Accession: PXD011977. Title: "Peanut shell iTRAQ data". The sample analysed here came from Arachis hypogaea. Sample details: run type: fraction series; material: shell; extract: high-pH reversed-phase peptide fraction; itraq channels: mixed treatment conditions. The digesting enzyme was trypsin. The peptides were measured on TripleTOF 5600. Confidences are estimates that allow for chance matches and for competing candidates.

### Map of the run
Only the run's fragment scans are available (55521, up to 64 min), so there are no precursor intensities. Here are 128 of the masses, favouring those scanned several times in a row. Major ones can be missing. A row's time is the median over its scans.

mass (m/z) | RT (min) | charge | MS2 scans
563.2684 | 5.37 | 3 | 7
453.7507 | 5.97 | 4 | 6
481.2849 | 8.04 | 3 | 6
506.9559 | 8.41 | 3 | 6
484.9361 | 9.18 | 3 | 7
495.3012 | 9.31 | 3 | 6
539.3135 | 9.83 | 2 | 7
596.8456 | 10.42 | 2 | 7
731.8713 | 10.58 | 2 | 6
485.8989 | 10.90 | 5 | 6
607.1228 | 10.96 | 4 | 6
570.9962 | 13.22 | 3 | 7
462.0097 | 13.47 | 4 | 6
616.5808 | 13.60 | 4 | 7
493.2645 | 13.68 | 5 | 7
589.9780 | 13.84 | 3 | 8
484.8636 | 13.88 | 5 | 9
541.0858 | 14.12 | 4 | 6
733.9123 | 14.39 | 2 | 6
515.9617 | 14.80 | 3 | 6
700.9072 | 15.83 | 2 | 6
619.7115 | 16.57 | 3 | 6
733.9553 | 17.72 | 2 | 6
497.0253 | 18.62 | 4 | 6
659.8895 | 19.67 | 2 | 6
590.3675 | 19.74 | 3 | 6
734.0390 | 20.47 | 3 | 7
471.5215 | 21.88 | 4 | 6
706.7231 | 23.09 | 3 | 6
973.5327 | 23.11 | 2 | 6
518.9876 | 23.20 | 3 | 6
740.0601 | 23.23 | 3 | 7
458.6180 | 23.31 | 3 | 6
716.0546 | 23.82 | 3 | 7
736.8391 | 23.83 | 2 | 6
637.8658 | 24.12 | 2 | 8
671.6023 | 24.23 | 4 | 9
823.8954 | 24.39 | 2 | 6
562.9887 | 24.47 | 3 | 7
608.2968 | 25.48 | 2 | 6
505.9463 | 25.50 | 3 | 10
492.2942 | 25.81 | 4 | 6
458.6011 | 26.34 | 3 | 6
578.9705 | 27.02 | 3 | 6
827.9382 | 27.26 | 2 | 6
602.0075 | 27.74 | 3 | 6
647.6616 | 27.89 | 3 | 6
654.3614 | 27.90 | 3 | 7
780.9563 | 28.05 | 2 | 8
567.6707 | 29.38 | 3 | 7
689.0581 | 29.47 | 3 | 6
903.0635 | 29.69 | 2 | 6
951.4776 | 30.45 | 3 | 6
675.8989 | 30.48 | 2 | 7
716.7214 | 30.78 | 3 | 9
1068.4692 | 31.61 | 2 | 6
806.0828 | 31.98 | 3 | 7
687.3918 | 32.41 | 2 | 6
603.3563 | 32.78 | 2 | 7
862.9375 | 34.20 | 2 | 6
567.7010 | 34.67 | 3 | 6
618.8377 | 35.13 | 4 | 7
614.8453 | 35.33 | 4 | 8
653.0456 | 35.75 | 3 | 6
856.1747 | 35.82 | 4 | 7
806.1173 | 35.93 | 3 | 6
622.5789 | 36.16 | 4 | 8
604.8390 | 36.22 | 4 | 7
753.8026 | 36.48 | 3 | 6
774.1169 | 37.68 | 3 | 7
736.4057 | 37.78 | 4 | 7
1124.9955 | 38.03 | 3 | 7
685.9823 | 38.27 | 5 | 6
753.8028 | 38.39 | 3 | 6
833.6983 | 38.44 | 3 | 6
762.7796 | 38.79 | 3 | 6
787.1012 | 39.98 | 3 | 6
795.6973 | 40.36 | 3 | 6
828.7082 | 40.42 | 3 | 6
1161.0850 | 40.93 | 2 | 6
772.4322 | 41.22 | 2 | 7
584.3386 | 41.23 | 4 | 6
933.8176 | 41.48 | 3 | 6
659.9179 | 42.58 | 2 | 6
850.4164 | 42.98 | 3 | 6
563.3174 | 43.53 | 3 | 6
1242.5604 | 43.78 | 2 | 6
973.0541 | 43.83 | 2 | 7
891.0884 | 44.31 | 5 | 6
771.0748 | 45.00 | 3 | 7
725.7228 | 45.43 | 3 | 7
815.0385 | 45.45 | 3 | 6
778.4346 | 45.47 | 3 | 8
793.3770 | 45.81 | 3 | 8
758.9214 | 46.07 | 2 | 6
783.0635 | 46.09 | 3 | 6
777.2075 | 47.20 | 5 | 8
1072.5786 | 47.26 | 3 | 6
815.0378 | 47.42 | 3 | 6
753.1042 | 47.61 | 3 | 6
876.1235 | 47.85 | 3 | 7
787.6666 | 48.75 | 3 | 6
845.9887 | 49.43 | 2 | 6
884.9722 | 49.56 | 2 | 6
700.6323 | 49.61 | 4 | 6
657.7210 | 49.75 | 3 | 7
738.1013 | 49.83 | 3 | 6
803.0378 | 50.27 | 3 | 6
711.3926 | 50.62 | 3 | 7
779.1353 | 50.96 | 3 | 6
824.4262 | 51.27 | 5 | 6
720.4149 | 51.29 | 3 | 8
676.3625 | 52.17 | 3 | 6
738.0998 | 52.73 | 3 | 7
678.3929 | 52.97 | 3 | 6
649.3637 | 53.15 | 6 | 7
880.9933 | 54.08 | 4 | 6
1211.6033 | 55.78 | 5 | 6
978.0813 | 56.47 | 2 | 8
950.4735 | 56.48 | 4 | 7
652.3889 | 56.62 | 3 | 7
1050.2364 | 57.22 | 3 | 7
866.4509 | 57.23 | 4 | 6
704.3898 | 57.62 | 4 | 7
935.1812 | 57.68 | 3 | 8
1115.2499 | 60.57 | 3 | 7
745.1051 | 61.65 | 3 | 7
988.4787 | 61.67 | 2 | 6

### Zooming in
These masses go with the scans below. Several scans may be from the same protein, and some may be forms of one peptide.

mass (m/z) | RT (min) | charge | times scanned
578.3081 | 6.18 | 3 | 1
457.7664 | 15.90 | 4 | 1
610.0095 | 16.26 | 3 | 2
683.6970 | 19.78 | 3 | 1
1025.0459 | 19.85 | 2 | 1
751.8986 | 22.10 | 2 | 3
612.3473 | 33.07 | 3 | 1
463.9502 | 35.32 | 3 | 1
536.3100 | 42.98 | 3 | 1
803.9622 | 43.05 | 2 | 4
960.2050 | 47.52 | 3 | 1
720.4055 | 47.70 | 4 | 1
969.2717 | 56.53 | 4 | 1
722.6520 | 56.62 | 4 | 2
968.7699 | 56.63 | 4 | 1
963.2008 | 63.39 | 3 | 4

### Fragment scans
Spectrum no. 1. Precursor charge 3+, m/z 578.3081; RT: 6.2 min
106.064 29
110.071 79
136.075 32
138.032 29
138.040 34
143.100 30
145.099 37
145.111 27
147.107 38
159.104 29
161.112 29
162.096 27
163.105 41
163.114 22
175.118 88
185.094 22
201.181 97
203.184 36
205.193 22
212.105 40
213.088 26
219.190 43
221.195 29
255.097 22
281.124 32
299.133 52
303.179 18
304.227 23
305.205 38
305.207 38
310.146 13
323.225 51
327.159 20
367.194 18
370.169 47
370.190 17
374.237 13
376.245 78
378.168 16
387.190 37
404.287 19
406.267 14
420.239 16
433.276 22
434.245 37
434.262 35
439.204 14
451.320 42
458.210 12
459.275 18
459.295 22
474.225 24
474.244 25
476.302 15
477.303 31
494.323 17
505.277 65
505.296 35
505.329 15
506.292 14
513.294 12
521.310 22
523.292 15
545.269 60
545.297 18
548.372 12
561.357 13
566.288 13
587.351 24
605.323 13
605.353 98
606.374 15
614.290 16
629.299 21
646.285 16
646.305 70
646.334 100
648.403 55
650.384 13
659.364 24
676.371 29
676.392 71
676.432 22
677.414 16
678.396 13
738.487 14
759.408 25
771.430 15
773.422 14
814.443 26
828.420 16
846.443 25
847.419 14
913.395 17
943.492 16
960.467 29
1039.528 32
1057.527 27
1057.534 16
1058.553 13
Candidate peptides:
1. [+304.2054]-ATQAPNSITASPDR 99%
Peak identities: 175.12 y1 | 474.23 y4 | 545.27 y5 | 646.31 y6 | 759.41 y7 | 846.44 y8 | 960.47 y9 | 1057.53 y10 | 376.25 b1 | 477.30 b2 | 605.35 b3 | 676.39 b4 | 370.17 y3-NH3 | 629.30 y6-NH3 | 828.42 y8-H2O | 1039.53 y10-H2O | 459.30 b2-H2O | 587.35 b3-H2O | 659.36 b4-NH3 | 281.12 internal-PNS-H2O | 299.13 internal-PNS

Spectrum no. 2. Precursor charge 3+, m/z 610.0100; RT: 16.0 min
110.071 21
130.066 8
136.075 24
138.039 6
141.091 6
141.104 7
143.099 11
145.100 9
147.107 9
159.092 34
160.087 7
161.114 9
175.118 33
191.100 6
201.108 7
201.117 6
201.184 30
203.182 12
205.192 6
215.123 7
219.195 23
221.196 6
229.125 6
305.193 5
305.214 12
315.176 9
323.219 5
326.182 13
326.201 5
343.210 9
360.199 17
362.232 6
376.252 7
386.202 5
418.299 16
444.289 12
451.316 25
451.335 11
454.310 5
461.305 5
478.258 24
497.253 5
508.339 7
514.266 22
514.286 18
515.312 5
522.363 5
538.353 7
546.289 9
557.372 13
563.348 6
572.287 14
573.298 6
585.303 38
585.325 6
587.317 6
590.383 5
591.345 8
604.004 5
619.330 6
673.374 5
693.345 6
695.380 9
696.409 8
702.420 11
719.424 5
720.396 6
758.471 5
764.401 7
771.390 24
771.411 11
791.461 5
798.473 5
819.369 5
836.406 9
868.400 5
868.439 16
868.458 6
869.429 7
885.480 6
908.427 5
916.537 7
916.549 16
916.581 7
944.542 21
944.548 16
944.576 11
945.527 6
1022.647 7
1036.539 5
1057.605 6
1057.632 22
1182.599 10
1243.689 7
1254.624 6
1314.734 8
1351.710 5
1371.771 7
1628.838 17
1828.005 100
Candidate peptides:
1. [+304.2054]-RIPSGELWAGNPAR 99%
Peak identities: 175.12 y1 | 343.21 y3 | 229.13 y4^2 | 514.27 y5 | 585.30 y6 | 771.39 y7 | 386.20 y7^2 | 1254.62 y12 | 461.31 b1 | 758.47 b4 | 944.55 b6 | 1057.63 b7 | 1243.69 b8 | 1314.73 b9 | 1371.77 b10 | 326.18 y3-NH3 | 497.25 y5-NH3 | 557.37 b2-NH3 | 798.47 b5-NH3 | 916.55 a6 | 604.00 prec-H2O^3 | 1828.01 prec | 159.09 imm W | 305.21 tag ion

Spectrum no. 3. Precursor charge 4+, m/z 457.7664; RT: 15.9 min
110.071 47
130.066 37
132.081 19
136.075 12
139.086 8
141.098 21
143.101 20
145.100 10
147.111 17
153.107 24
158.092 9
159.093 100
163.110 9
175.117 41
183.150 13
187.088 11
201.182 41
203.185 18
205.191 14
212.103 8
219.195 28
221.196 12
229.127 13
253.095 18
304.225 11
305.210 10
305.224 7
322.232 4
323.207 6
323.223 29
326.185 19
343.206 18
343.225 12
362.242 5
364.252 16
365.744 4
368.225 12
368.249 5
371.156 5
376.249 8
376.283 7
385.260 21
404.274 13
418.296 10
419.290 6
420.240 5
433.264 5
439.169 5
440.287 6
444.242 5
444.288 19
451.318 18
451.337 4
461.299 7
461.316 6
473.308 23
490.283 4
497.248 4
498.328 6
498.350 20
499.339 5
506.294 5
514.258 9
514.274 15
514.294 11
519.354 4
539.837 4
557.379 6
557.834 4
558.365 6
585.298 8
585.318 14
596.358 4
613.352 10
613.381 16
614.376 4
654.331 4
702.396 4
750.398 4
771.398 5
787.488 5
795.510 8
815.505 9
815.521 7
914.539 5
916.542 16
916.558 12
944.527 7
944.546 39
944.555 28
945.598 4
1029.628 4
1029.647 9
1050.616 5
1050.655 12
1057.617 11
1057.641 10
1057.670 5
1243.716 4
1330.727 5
Same neutral mass as scan 2, in a different charge state and at about the same time. Recurring here: scan 2's b7, b8, y1, y3, y4^2, y5, y6 and y7.
Candidate peptides:
1. [+304.2054]-RIPSGELWAGNPAR 90%
Peak identities: 175.12 y1 | 343.21 y3 | 229.13 y4^2 | 514.27 y5 | 585.32 y6 | 771.40 y7 | 461.32 b1 | 815.51 b5 | 944.55 b6 | 1057.64 b7 | 1243.72 b8 | 158.09 y1-NH3 | 326.19 y3-NH3 | 497.25 y5-NH3 | 557.38 b2-NH3 | 613.35 b8-H2O^2 | 916.56 a6 | 371.16 internal-PSGE | 159.09 imm W

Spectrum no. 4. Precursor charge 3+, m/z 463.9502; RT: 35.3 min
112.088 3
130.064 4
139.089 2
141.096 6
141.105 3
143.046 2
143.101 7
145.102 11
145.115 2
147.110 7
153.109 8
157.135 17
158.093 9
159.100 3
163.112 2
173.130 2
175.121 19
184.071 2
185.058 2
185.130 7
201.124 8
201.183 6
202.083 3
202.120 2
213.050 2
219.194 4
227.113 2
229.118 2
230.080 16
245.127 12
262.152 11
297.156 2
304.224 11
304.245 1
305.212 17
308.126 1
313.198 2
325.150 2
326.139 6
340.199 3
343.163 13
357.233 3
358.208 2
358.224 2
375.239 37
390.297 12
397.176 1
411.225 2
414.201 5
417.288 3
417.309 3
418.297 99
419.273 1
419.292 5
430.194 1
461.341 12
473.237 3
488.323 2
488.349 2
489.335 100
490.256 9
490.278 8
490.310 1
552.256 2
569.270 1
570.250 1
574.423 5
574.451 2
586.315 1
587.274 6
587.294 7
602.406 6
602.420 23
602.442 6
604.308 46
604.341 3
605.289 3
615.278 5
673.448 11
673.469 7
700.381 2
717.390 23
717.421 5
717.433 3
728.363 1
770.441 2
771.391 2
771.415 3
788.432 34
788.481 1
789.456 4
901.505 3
Candidate peptides:
1. [+304.2054]-LAIAINDLSR 99%
Peak identities: 175.12 y1 | 262.15 y2 | 375.24 y3 | 490.26 y4 | 604.31 y5 | 717.39 y6 | 788.43 y7 | 901.51 y8 | 418.30 b1 | 489.34 b2 | 602.42 b3 | 673.45 b4 | 158.09 y1-NH3 | 245.13 y2-NH3 | 358.21 y3-NH3 | 473.24 y4-NH3 | 587.27 y5-NH3 | 771.39 y7-NH3 | 390.30 a1 | 461.34 a2 | 574.42 a3 | 157.14 internal-AI-CO | 173.13 internal-LS-CO | 185.13 internal-AI | 201.12 internal-LS | 202.08 internal-ND-CO | 229.12 internal-DL | 230.08 internal-ND | 343.16 internal-IND | 414.20 internal-AIND | 430.19 internal-NDLS | 112.09 imm R-NH3 | 305.21 tag ion

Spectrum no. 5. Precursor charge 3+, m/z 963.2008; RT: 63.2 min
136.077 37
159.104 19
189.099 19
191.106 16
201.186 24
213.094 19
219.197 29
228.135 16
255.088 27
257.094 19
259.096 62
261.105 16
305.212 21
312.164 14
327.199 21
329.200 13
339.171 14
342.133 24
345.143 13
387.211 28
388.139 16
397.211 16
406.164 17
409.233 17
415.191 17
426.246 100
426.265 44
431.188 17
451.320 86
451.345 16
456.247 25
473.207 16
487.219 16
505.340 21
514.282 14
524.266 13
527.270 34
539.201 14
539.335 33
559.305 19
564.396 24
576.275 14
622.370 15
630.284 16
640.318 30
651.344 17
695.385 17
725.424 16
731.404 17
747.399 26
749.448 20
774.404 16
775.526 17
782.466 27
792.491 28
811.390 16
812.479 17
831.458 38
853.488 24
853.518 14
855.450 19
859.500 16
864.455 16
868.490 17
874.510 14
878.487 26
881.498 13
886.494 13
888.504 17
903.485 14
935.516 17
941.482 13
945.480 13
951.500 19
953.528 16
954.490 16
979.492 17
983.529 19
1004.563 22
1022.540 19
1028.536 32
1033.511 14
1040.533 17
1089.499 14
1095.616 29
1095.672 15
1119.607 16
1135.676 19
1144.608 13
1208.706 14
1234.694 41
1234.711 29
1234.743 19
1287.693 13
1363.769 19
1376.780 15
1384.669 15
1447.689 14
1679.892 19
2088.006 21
Candidate peptides:
1. [+304.2054]-SILMEGSLVETQSILEAGSVLPPGR 99%
Peak identities: 426.25 y4 | 539.34 y5 | 725.42 y7 | 782.47 y8 | 853.49 y9 | 1095.62 y11 | 1208.71 y12 | 749.45 b4 | 878.49 b5 | 935.52 b6 | 1022.54 b7 | 1234.69 b9 | 1363.77 b10 | 1679.89 b13 | 312.16 y3-NH3 | 305.21 tag ion

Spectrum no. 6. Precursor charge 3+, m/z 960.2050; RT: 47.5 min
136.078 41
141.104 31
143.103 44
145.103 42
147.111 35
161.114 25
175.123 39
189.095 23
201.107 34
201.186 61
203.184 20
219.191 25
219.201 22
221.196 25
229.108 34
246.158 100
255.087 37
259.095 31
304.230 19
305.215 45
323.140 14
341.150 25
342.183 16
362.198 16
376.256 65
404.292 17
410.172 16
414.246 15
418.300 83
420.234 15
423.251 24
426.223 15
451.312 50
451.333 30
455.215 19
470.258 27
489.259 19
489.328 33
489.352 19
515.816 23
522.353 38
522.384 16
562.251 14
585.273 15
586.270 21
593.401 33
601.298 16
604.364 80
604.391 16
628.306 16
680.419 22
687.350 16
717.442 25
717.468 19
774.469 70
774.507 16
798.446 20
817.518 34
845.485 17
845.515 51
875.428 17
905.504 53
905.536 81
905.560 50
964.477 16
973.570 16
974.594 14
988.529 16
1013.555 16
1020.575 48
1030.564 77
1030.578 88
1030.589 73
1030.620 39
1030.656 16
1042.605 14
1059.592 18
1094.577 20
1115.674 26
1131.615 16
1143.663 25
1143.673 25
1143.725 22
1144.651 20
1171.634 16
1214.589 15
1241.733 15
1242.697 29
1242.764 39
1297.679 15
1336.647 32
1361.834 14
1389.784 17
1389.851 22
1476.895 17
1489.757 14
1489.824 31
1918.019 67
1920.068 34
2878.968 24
Candidate peptides:
1. [+304.2054]-AIDLGAQGIVFPMIQDPQSAAK[+304.2054] 99%
Peak identities: 451.31 y1 | 522.35 y2 | 593.40 y3 | 680.42 y4 | 905.54 y6 | 1020.58 y7 | 1489.82 y11 | 376.26 b1 | 489.33 b2 | 604.36 b3 | 717.44 b4 | 774.47 b5 | 845.52 b6 | 973.57 b7 | 1030.58 b8 | 1143.66 b9 | 1389.78 b11 | 1131.62 y8-NH3 | 1013.56 b8-NH3 | 1115.67 a9 | 342.18 internal-PMI | 585.27 internal-PMIQD | 305.22 tag ion

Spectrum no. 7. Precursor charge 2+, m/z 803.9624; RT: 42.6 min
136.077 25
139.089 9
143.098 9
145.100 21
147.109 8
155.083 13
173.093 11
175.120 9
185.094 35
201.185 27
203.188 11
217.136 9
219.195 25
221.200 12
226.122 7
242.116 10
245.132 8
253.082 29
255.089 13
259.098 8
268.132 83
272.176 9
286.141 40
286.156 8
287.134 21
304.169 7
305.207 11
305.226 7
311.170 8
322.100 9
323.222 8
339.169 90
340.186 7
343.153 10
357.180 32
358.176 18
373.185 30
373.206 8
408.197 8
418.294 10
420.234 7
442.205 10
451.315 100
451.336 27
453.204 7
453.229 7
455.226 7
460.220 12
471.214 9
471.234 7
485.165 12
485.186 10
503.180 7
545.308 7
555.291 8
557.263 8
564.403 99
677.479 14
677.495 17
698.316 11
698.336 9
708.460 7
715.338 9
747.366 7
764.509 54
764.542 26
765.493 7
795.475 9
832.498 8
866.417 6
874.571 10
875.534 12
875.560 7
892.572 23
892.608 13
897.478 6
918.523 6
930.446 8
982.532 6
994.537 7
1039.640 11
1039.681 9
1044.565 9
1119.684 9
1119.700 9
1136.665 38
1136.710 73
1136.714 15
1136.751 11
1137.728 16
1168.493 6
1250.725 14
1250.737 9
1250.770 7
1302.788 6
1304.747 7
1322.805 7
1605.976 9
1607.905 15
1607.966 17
Candidate peptides:
1. [+42.0106]-AATANPFQSILK[+304.2054] 99%
Peak identities: 451.32 y1 | 564.40 y2 | 677.48 y3 | 764.51 y4 | 892.57 y5 | 1039.64 y6 | 1136.71 y7 | 1250.74 y8 | 185.09 b2 | 286.14 b3 | 357.18 b4 | 471.21 b5 | 715.34 b7 | 930.45 b9 | 874.57 y5-H2O | 875.56 y5-NH3 | 1119.68 y7-NH3 | 1304.75 y9-NH3 | 268.13 b3-H2O | 339.17 b4-H2O | 453.20 b5-H2O | 698.32 b7-NH3 | 173.09 internal-AT | 287.13 internal-TAN | 373.19 internal-PFQ | 460.22 internal-PFQS

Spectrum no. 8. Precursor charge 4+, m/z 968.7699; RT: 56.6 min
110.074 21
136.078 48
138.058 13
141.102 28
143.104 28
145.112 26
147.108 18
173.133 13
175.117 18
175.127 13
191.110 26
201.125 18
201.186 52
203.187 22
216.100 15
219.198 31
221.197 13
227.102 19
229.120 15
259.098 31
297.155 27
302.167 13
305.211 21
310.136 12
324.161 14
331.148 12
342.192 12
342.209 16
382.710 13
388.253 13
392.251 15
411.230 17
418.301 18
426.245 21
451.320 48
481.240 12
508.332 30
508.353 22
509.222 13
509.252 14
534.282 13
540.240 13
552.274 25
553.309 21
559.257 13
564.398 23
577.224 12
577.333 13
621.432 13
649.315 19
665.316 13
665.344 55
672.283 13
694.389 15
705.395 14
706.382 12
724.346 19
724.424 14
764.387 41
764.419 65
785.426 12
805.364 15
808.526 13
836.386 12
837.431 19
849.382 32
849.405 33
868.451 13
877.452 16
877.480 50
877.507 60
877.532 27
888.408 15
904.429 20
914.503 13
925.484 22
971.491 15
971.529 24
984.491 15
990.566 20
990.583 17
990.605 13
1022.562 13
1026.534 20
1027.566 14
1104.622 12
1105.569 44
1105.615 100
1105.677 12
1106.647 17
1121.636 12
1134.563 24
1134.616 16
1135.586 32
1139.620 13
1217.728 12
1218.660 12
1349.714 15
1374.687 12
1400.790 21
Candidate peptides:
1. [+304.2054]-SGTDVLLDLLSVGSPAQSSSSTVDILTSNTNGK[+304.2054] 90%
Peak identities: 451.32 y1 | 508.33 y2 | 914.50 y15^2 | 392.25 b1 | 665.34 b4 | 764.42 b5 | 877.51 b6 | 990.58 b7 | 1105.62 b8 | 1121.64 y8-NH3 | 1349.71 y10-NH3 | 724.42 y11-H2O^2 | 1218.66 y22-H2O^2 | 1400.79 b11-H2O

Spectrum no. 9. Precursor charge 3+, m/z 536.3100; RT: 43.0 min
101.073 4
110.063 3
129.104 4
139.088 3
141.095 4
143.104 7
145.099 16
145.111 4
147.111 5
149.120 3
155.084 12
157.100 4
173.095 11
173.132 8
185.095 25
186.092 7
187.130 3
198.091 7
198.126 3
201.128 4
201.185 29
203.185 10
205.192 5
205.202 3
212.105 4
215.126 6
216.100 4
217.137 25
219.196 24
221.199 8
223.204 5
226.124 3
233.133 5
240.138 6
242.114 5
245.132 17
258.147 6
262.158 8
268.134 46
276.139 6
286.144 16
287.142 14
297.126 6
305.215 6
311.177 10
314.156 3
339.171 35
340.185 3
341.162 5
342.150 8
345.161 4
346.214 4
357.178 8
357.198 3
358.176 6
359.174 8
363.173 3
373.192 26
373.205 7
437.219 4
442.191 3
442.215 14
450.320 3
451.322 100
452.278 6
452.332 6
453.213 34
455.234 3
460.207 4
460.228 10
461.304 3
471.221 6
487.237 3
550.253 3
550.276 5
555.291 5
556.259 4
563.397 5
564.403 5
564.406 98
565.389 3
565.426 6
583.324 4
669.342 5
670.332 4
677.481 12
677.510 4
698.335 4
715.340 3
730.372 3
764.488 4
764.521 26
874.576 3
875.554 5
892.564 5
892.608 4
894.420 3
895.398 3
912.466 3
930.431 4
The same neutral mass as scan 7, at another charge and at about the same time. The peaks in common include scan 7's b5, b7, b9, y1, y2, y3, y4 and y5.
Candidate peptides:
1. [+42.0106]-AATANPFQSILK[+304.2054] 99%
Peak identities: 451.32 y1 | 564.40 y2 | 677.48 y3 | 764.52 y4 | 892.56 y5 | 185.10 b2 | 286.14 b3 | 357.18 b4 | 471.22 b5 | 715.34 b7 | 930.43 b9 | 874.58 y5-H2O | 875.55 y5-NH3 | 268.13 b3-H2O | 339.17 b4-H2O | 453.21 b5-H2O | 550.25 b6-H2O | 258.15 a3 | 358.18 internal-ATAN | 359.17 internal-NPF | 373.19 internal-PFQ | 305.22 tag ion

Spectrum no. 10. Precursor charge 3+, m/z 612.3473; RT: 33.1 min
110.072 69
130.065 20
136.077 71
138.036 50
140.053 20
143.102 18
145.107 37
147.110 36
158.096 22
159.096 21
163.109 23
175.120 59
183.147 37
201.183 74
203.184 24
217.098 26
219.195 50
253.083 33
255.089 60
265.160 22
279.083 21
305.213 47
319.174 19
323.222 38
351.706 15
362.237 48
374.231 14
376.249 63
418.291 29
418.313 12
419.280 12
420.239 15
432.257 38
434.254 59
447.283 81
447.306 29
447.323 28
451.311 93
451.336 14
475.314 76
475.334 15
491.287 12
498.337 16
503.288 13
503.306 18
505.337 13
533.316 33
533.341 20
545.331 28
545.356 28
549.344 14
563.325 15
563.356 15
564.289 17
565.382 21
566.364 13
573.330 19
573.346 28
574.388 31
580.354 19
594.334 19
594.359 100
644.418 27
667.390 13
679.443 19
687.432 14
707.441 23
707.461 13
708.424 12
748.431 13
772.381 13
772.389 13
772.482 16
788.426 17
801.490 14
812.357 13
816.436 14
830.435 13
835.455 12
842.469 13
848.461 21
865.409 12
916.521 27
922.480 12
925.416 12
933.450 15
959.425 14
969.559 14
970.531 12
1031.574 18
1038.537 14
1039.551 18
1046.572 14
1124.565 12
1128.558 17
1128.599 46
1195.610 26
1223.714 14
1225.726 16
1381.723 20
Candidate peptides:
1. [+304.2054]-AAFLPDGSQVILSGR 99%
Peak identities: 175.12 y1 | 319.17 y3 | 432.26 y4 | 545.33 y5 | 644.42 y6 | 772.48 y7 | 916.52 y9 | 1128.60 y11 | 376.25 b1 | 447.28 b2 | 594.36 b3 | 707.44 b4 | 842.47 y8-NH3 | 566.36 a3 | 679.44 a4 | 305.21 tag ion

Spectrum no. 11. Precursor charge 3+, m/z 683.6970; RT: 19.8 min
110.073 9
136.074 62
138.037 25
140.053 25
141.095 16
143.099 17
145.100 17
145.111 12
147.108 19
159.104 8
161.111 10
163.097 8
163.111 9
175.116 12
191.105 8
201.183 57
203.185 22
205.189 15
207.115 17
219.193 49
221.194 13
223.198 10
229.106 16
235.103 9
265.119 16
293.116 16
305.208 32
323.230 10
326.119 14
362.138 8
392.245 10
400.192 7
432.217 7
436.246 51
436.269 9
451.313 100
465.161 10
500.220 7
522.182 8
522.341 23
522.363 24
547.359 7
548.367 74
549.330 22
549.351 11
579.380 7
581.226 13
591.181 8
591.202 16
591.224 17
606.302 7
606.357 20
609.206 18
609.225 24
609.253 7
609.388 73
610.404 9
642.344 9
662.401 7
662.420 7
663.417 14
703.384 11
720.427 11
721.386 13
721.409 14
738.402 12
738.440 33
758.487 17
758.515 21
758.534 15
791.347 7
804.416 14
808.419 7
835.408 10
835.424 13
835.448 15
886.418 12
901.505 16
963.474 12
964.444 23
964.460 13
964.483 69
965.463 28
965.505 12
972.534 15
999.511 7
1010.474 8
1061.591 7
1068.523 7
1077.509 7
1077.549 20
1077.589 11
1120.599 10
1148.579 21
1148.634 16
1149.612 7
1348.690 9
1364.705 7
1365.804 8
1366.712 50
Candidate peptides:
1. [+304.2054]-MLGN[+0.9840]NEIAYESAK[+304.2054] 95%
Peak identities: 451.31 y1 | 522.36 y2 | 609.39 y3 | 738.44 y4 | 901.51 y5 | 972.53 y6 | 436.25 b1 | 549.33 b2 | 606.36 b3 | 721.39 b4 | 835.42 b5 | 964.46 b6 | 1077.55 b7 | 1148.58 b8 | 720.43 y4-H2O | 721.41 y4-NH3 | 703.38 b4-H2O | 1120.60 a8 | 136.07 imm Y

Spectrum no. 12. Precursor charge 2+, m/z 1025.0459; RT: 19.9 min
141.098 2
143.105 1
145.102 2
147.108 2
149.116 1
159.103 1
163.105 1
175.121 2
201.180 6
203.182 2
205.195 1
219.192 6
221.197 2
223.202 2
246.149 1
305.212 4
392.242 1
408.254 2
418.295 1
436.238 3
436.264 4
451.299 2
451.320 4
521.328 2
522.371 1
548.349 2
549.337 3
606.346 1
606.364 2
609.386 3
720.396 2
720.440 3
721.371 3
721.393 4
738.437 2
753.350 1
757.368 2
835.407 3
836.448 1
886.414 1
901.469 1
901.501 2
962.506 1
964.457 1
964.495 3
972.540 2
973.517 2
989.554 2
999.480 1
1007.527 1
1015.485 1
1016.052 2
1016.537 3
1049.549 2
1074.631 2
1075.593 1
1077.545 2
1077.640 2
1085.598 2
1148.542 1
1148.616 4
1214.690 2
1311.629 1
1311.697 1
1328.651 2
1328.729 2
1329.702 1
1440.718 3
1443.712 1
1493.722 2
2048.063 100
Same neutral mass as scan 11, at another charge and at about the same time. Recurring here: scan 11's b4, b6, b7, y1, y3, y4, y5 and y6.
Candidate peptides:
1. [+304.2054]-MLGN[+0.9840]NEIAYESAK[+304.2054] 70%
2. [+304.2054]-MLGNN[+0.9840]EIAYESAK[+304.2054] 30%
The fragments leave the site open.
Peak identities, taking the likeliest candidate: 451.32 y1 | 609.39 y3 | 738.44 y4 | 901.50 y5 | 972.54 y6 | 1085.60 y7 | 1443.71 y10 | 549.34 b2 | 606.36 b3 | 721.39 b4 | 964.46 b6 | 1077.55 b7 | 1440.72 b10 | 1311.70 y9-NH3 | 408.25 a1 | 1016.05 prec-H2O^2 | 1016.54 prec-NH3^2 | 305.21 tag ion

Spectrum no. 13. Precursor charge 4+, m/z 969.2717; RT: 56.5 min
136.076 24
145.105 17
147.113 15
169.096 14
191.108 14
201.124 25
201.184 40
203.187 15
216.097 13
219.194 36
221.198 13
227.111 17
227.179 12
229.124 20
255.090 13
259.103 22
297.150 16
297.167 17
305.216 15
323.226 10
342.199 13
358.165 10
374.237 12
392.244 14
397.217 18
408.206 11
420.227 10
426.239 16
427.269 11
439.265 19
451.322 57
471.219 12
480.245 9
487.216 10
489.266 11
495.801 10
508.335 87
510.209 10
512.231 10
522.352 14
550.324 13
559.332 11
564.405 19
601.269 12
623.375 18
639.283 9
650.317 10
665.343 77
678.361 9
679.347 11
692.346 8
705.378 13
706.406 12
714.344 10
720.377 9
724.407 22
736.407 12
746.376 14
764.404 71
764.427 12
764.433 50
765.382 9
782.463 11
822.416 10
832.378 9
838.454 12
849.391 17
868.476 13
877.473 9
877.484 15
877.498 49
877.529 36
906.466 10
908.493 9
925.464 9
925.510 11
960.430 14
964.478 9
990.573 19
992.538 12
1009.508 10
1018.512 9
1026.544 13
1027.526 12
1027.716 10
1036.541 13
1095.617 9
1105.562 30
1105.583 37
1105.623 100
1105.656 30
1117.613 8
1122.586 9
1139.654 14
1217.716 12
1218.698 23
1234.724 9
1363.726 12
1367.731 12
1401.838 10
Candidate peptides:
1. [+304.2054]-SGTDVLLDLLSVGSPAQSSSSTVDILTSNTN[+0.9840]GK[+304.2054] via the M+1 peak 85%
Peak identities: 451.32 y1 | 508.34 y2 | 623.38 y3 | 724.41 y4 | 838.45 y5 | 1026.54 y7 | 1367.73 y10 | 392.24 b1 | 550.32 b3 | 665.34 b4 | 764.40 b5 | 877.50 b6 | 990.57 b7 | 1105.62 b8 | 1218.70 b9 | 706.41 y4-H2O | 1009.51 y7-NH3 | 1122.59 y8-NH3 | 906.47 y15-NH3^2 | 471.22 internal-PAQSS | 305.22 tag ion

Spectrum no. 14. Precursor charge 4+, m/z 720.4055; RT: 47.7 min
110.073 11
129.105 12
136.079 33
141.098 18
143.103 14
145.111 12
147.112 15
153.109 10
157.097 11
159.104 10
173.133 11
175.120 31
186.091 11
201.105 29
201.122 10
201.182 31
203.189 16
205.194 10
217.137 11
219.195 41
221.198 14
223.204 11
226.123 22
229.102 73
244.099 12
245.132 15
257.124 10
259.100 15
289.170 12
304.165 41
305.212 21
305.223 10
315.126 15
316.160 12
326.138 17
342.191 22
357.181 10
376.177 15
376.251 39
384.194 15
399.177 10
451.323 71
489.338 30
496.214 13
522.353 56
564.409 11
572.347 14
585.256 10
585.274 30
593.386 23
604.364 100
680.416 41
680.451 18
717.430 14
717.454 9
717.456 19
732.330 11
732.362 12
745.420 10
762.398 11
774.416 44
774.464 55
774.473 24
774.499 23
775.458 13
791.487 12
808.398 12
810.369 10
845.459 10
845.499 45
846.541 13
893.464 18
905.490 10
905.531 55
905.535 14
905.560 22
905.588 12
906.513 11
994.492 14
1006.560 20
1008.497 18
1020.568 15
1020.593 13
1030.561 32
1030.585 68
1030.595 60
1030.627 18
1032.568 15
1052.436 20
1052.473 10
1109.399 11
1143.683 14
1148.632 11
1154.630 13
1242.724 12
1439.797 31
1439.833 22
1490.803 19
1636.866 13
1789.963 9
Same neutral mass as scan 6, in a different charge state and at about the same time. Shared peaks include that scan's b6, b8, b9, y1, y2, y4, y6 and y7.
Candidate peptides:
1. [+304.2054]-AIDLGAQGIVFPMIQDPQSAAK[+304.2054] 99%
Peak identities: 451.32 y1 | 522.35 y2 | 593.39 y3 | 680.42 y4 | 905.54 y6 | 1020.57 y7 | 1148.63 y8 | 1636.87 y12 | 376.25 b1 | 489.34 b2 | 604.36 b3 | 717.45 b4 | 774.46 b5 | 845.50 b6 | 1030.59 b8 | 1143.68 b9 | 1242.72 b10 | 1439.80 prec^2 | 257.12 internal-GAQ | 585.27 internal-PMIQD | 305.21 tag ion

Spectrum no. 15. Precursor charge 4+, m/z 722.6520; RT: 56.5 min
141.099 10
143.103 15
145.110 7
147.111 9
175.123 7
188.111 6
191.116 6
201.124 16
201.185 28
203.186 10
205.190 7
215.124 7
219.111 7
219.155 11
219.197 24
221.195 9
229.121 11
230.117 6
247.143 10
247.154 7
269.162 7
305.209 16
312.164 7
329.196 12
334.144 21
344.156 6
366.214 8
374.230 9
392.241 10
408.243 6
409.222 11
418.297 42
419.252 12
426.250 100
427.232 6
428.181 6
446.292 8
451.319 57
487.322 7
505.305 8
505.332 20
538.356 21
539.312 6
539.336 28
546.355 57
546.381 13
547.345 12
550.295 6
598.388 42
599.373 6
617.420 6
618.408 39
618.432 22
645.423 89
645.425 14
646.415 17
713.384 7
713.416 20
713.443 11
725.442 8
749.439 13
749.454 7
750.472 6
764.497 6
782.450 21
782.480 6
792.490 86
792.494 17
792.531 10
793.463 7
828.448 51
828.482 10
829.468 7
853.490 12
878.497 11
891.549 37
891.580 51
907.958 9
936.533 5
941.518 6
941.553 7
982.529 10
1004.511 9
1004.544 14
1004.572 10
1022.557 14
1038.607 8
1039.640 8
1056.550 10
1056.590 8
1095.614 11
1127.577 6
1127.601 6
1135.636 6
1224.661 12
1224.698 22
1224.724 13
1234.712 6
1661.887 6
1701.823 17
Same neutral mass as scan 5, at another charge, but 7 min earlier. The peaks in common include that scan's b7, b9, y4, y5, y7, y8, y9 and y11.
Candidate peptides:
1. [+304.2054]-SILMEGSLVETQSILEAGSVLPPGR 99%
Peak identities: 329.20 y3 | 426.25 y4 | 539.34 y5 | 725.44 y7 | 782.45 y8 | 853.49 y9 | 982.53 y10 | 1095.61 y11 | 392.24 b1 | 505.33 b2 | 618.41 b3 | 749.45 b4 | 878.50 b5 | 1022.56 b7 | 1135.64 b8 | 1234.71 b9 | 312.16 y3-NH3 | 409.22 y4-NH3 | 539.31 y11-H2O^2 | 487.32 b2-H2O | 1004.54 b7-H2O | 1661.89 b13-H2O

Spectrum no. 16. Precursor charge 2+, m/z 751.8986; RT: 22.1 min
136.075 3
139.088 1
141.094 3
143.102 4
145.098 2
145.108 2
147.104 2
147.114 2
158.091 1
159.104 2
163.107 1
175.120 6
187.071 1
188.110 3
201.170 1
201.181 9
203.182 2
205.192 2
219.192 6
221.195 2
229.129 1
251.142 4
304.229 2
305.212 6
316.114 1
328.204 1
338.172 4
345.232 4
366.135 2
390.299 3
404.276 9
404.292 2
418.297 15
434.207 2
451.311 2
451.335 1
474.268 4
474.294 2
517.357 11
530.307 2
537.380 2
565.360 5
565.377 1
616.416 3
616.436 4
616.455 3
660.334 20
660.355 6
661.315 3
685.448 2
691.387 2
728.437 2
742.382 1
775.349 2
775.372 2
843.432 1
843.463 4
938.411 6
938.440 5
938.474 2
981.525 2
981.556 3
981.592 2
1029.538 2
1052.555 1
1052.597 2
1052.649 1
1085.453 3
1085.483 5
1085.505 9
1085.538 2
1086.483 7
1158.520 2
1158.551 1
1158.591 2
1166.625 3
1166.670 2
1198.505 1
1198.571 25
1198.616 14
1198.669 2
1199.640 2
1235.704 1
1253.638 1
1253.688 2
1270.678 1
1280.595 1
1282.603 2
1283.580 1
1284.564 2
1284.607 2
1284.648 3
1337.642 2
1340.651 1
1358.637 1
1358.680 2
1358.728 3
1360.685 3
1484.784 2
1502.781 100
Candidate peptides:
1. [+304.2054]-LFYDGEEVAR 99%
Peak identities: 175.12 y1 | 474.27 y4 | 660.33 y6 | 775.35 y7 | 938.41 y8 | 1085.48 y9 | 418.30 b1 | 565.36 b2 | 728.44 b3 | 843.46 b4 | 1029.54 b6 | 1158.55 b7 | 158.09 y1-NH3 | 229.13 y2-NH3 | 328.20 y3-NH3 | 390.30 a1 | 537.38 a2 | 1502.78 prec | 136.08 imm Y | 305.21 tag ion

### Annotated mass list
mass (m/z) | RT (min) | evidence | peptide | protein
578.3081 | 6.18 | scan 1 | [+304.2054]-ATQAPNSITASPDR | Uncharacterized protein (A0A444ZYG1)
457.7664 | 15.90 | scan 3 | [+304.2054]-RIPSGELWAGNPAR | Uncharacterized protein (A0A444ZYG1)
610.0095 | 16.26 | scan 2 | [+304.2054]-RIPSGELWAGNPAR | Uncharacterized protein (A0A444ZYG1)
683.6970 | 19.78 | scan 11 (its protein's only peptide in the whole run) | [+304.2054]-MLGN[+0.9840]NEIAYESAK[+304.2054] | Malic enzyme (A0A445EIS2) (rests on one peptide)
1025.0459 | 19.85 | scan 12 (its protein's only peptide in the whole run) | [+304.2054]-MLGN[+0.9840]NEIAYESAK[+304.2054] (site uncertain) | Malic enzyme (A0A445EIS2) (rests on one peptide)
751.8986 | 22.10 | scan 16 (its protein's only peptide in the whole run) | [+304.2054]-LFYDGEEVAR | Thioredoxin domain-containing protein (A0A445E4G3) (rests on one peptide)
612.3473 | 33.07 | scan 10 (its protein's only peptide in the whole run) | [+304.2054]-AAFLPDGSQVILSGR | U3 small nucleolar RNA-associated protein 18 homolog (A0A445AL39) (rests on one peptide)
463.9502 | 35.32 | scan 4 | [+304.2054]-LAIAINDLSR | Uncharacterized protein (A0A444ZYG1)
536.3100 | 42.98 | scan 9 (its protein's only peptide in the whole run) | [+42.0106]-AATANPFQSILK[+304.2054] | Aconitate hydratase (A0A444WUR2) (rests on one peptide)
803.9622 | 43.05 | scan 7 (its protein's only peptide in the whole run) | [+42.0106]-AATANPFQSILK[+304.2054] | Aconitate hydratase (A0A444WUR2) (rests on one peptide)
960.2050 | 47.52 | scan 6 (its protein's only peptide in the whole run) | [+304.2054]-AIDLGAQGIVFPMIQDPQSAAK[+304.2054] | HpcH/HpaI aldolase/citrate lyase domain-containing protein (A0A444YV87) (rests on one peptide)
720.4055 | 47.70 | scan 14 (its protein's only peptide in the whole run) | [+304.2054]-AIDLGAQGIVFPMIQDPQSAAK[+304.2054] | HpcH/HpaI aldolase/citrate lyase domain-containing protein (A0A444YV87) (rests on one peptide)
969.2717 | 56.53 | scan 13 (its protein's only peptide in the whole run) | [+304.2054]-SGTDVLLDLLSVGSPAQSSSSTVDILTSNTN[+0.9840]GK[+304.2054] via the M+1 peak | AP-1 complex subunit gamma (A0A445D8A2) (rests on one peptide)
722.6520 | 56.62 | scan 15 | [+304.2054]-SILMEGSLVETQSILEAGSVLPPGR | Uncharacterized protein (A0A444ZYG1)
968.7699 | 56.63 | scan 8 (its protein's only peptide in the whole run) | [+304.2054]-SGTDVLLDLLSVGSPAQSSSSTVDILTSNTNGK[+304.2054] | AP-1 complex subunit gamma (A0A445D8A2) (rests on one peptide)
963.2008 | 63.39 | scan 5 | [+304.2054]-SILMEGSLVETQSILEAGSVLPPGR | Uncharacterized protein (A0A444ZYG1)

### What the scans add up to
- Scans 1, 2, 3, 4, 5 and 15: 4 peptides of Uncharacterized protein (Ahy_B03g064011, A0A444ZYG1). These scans cover residues 37-50, 165-203 and 219-228 of its 255 residues.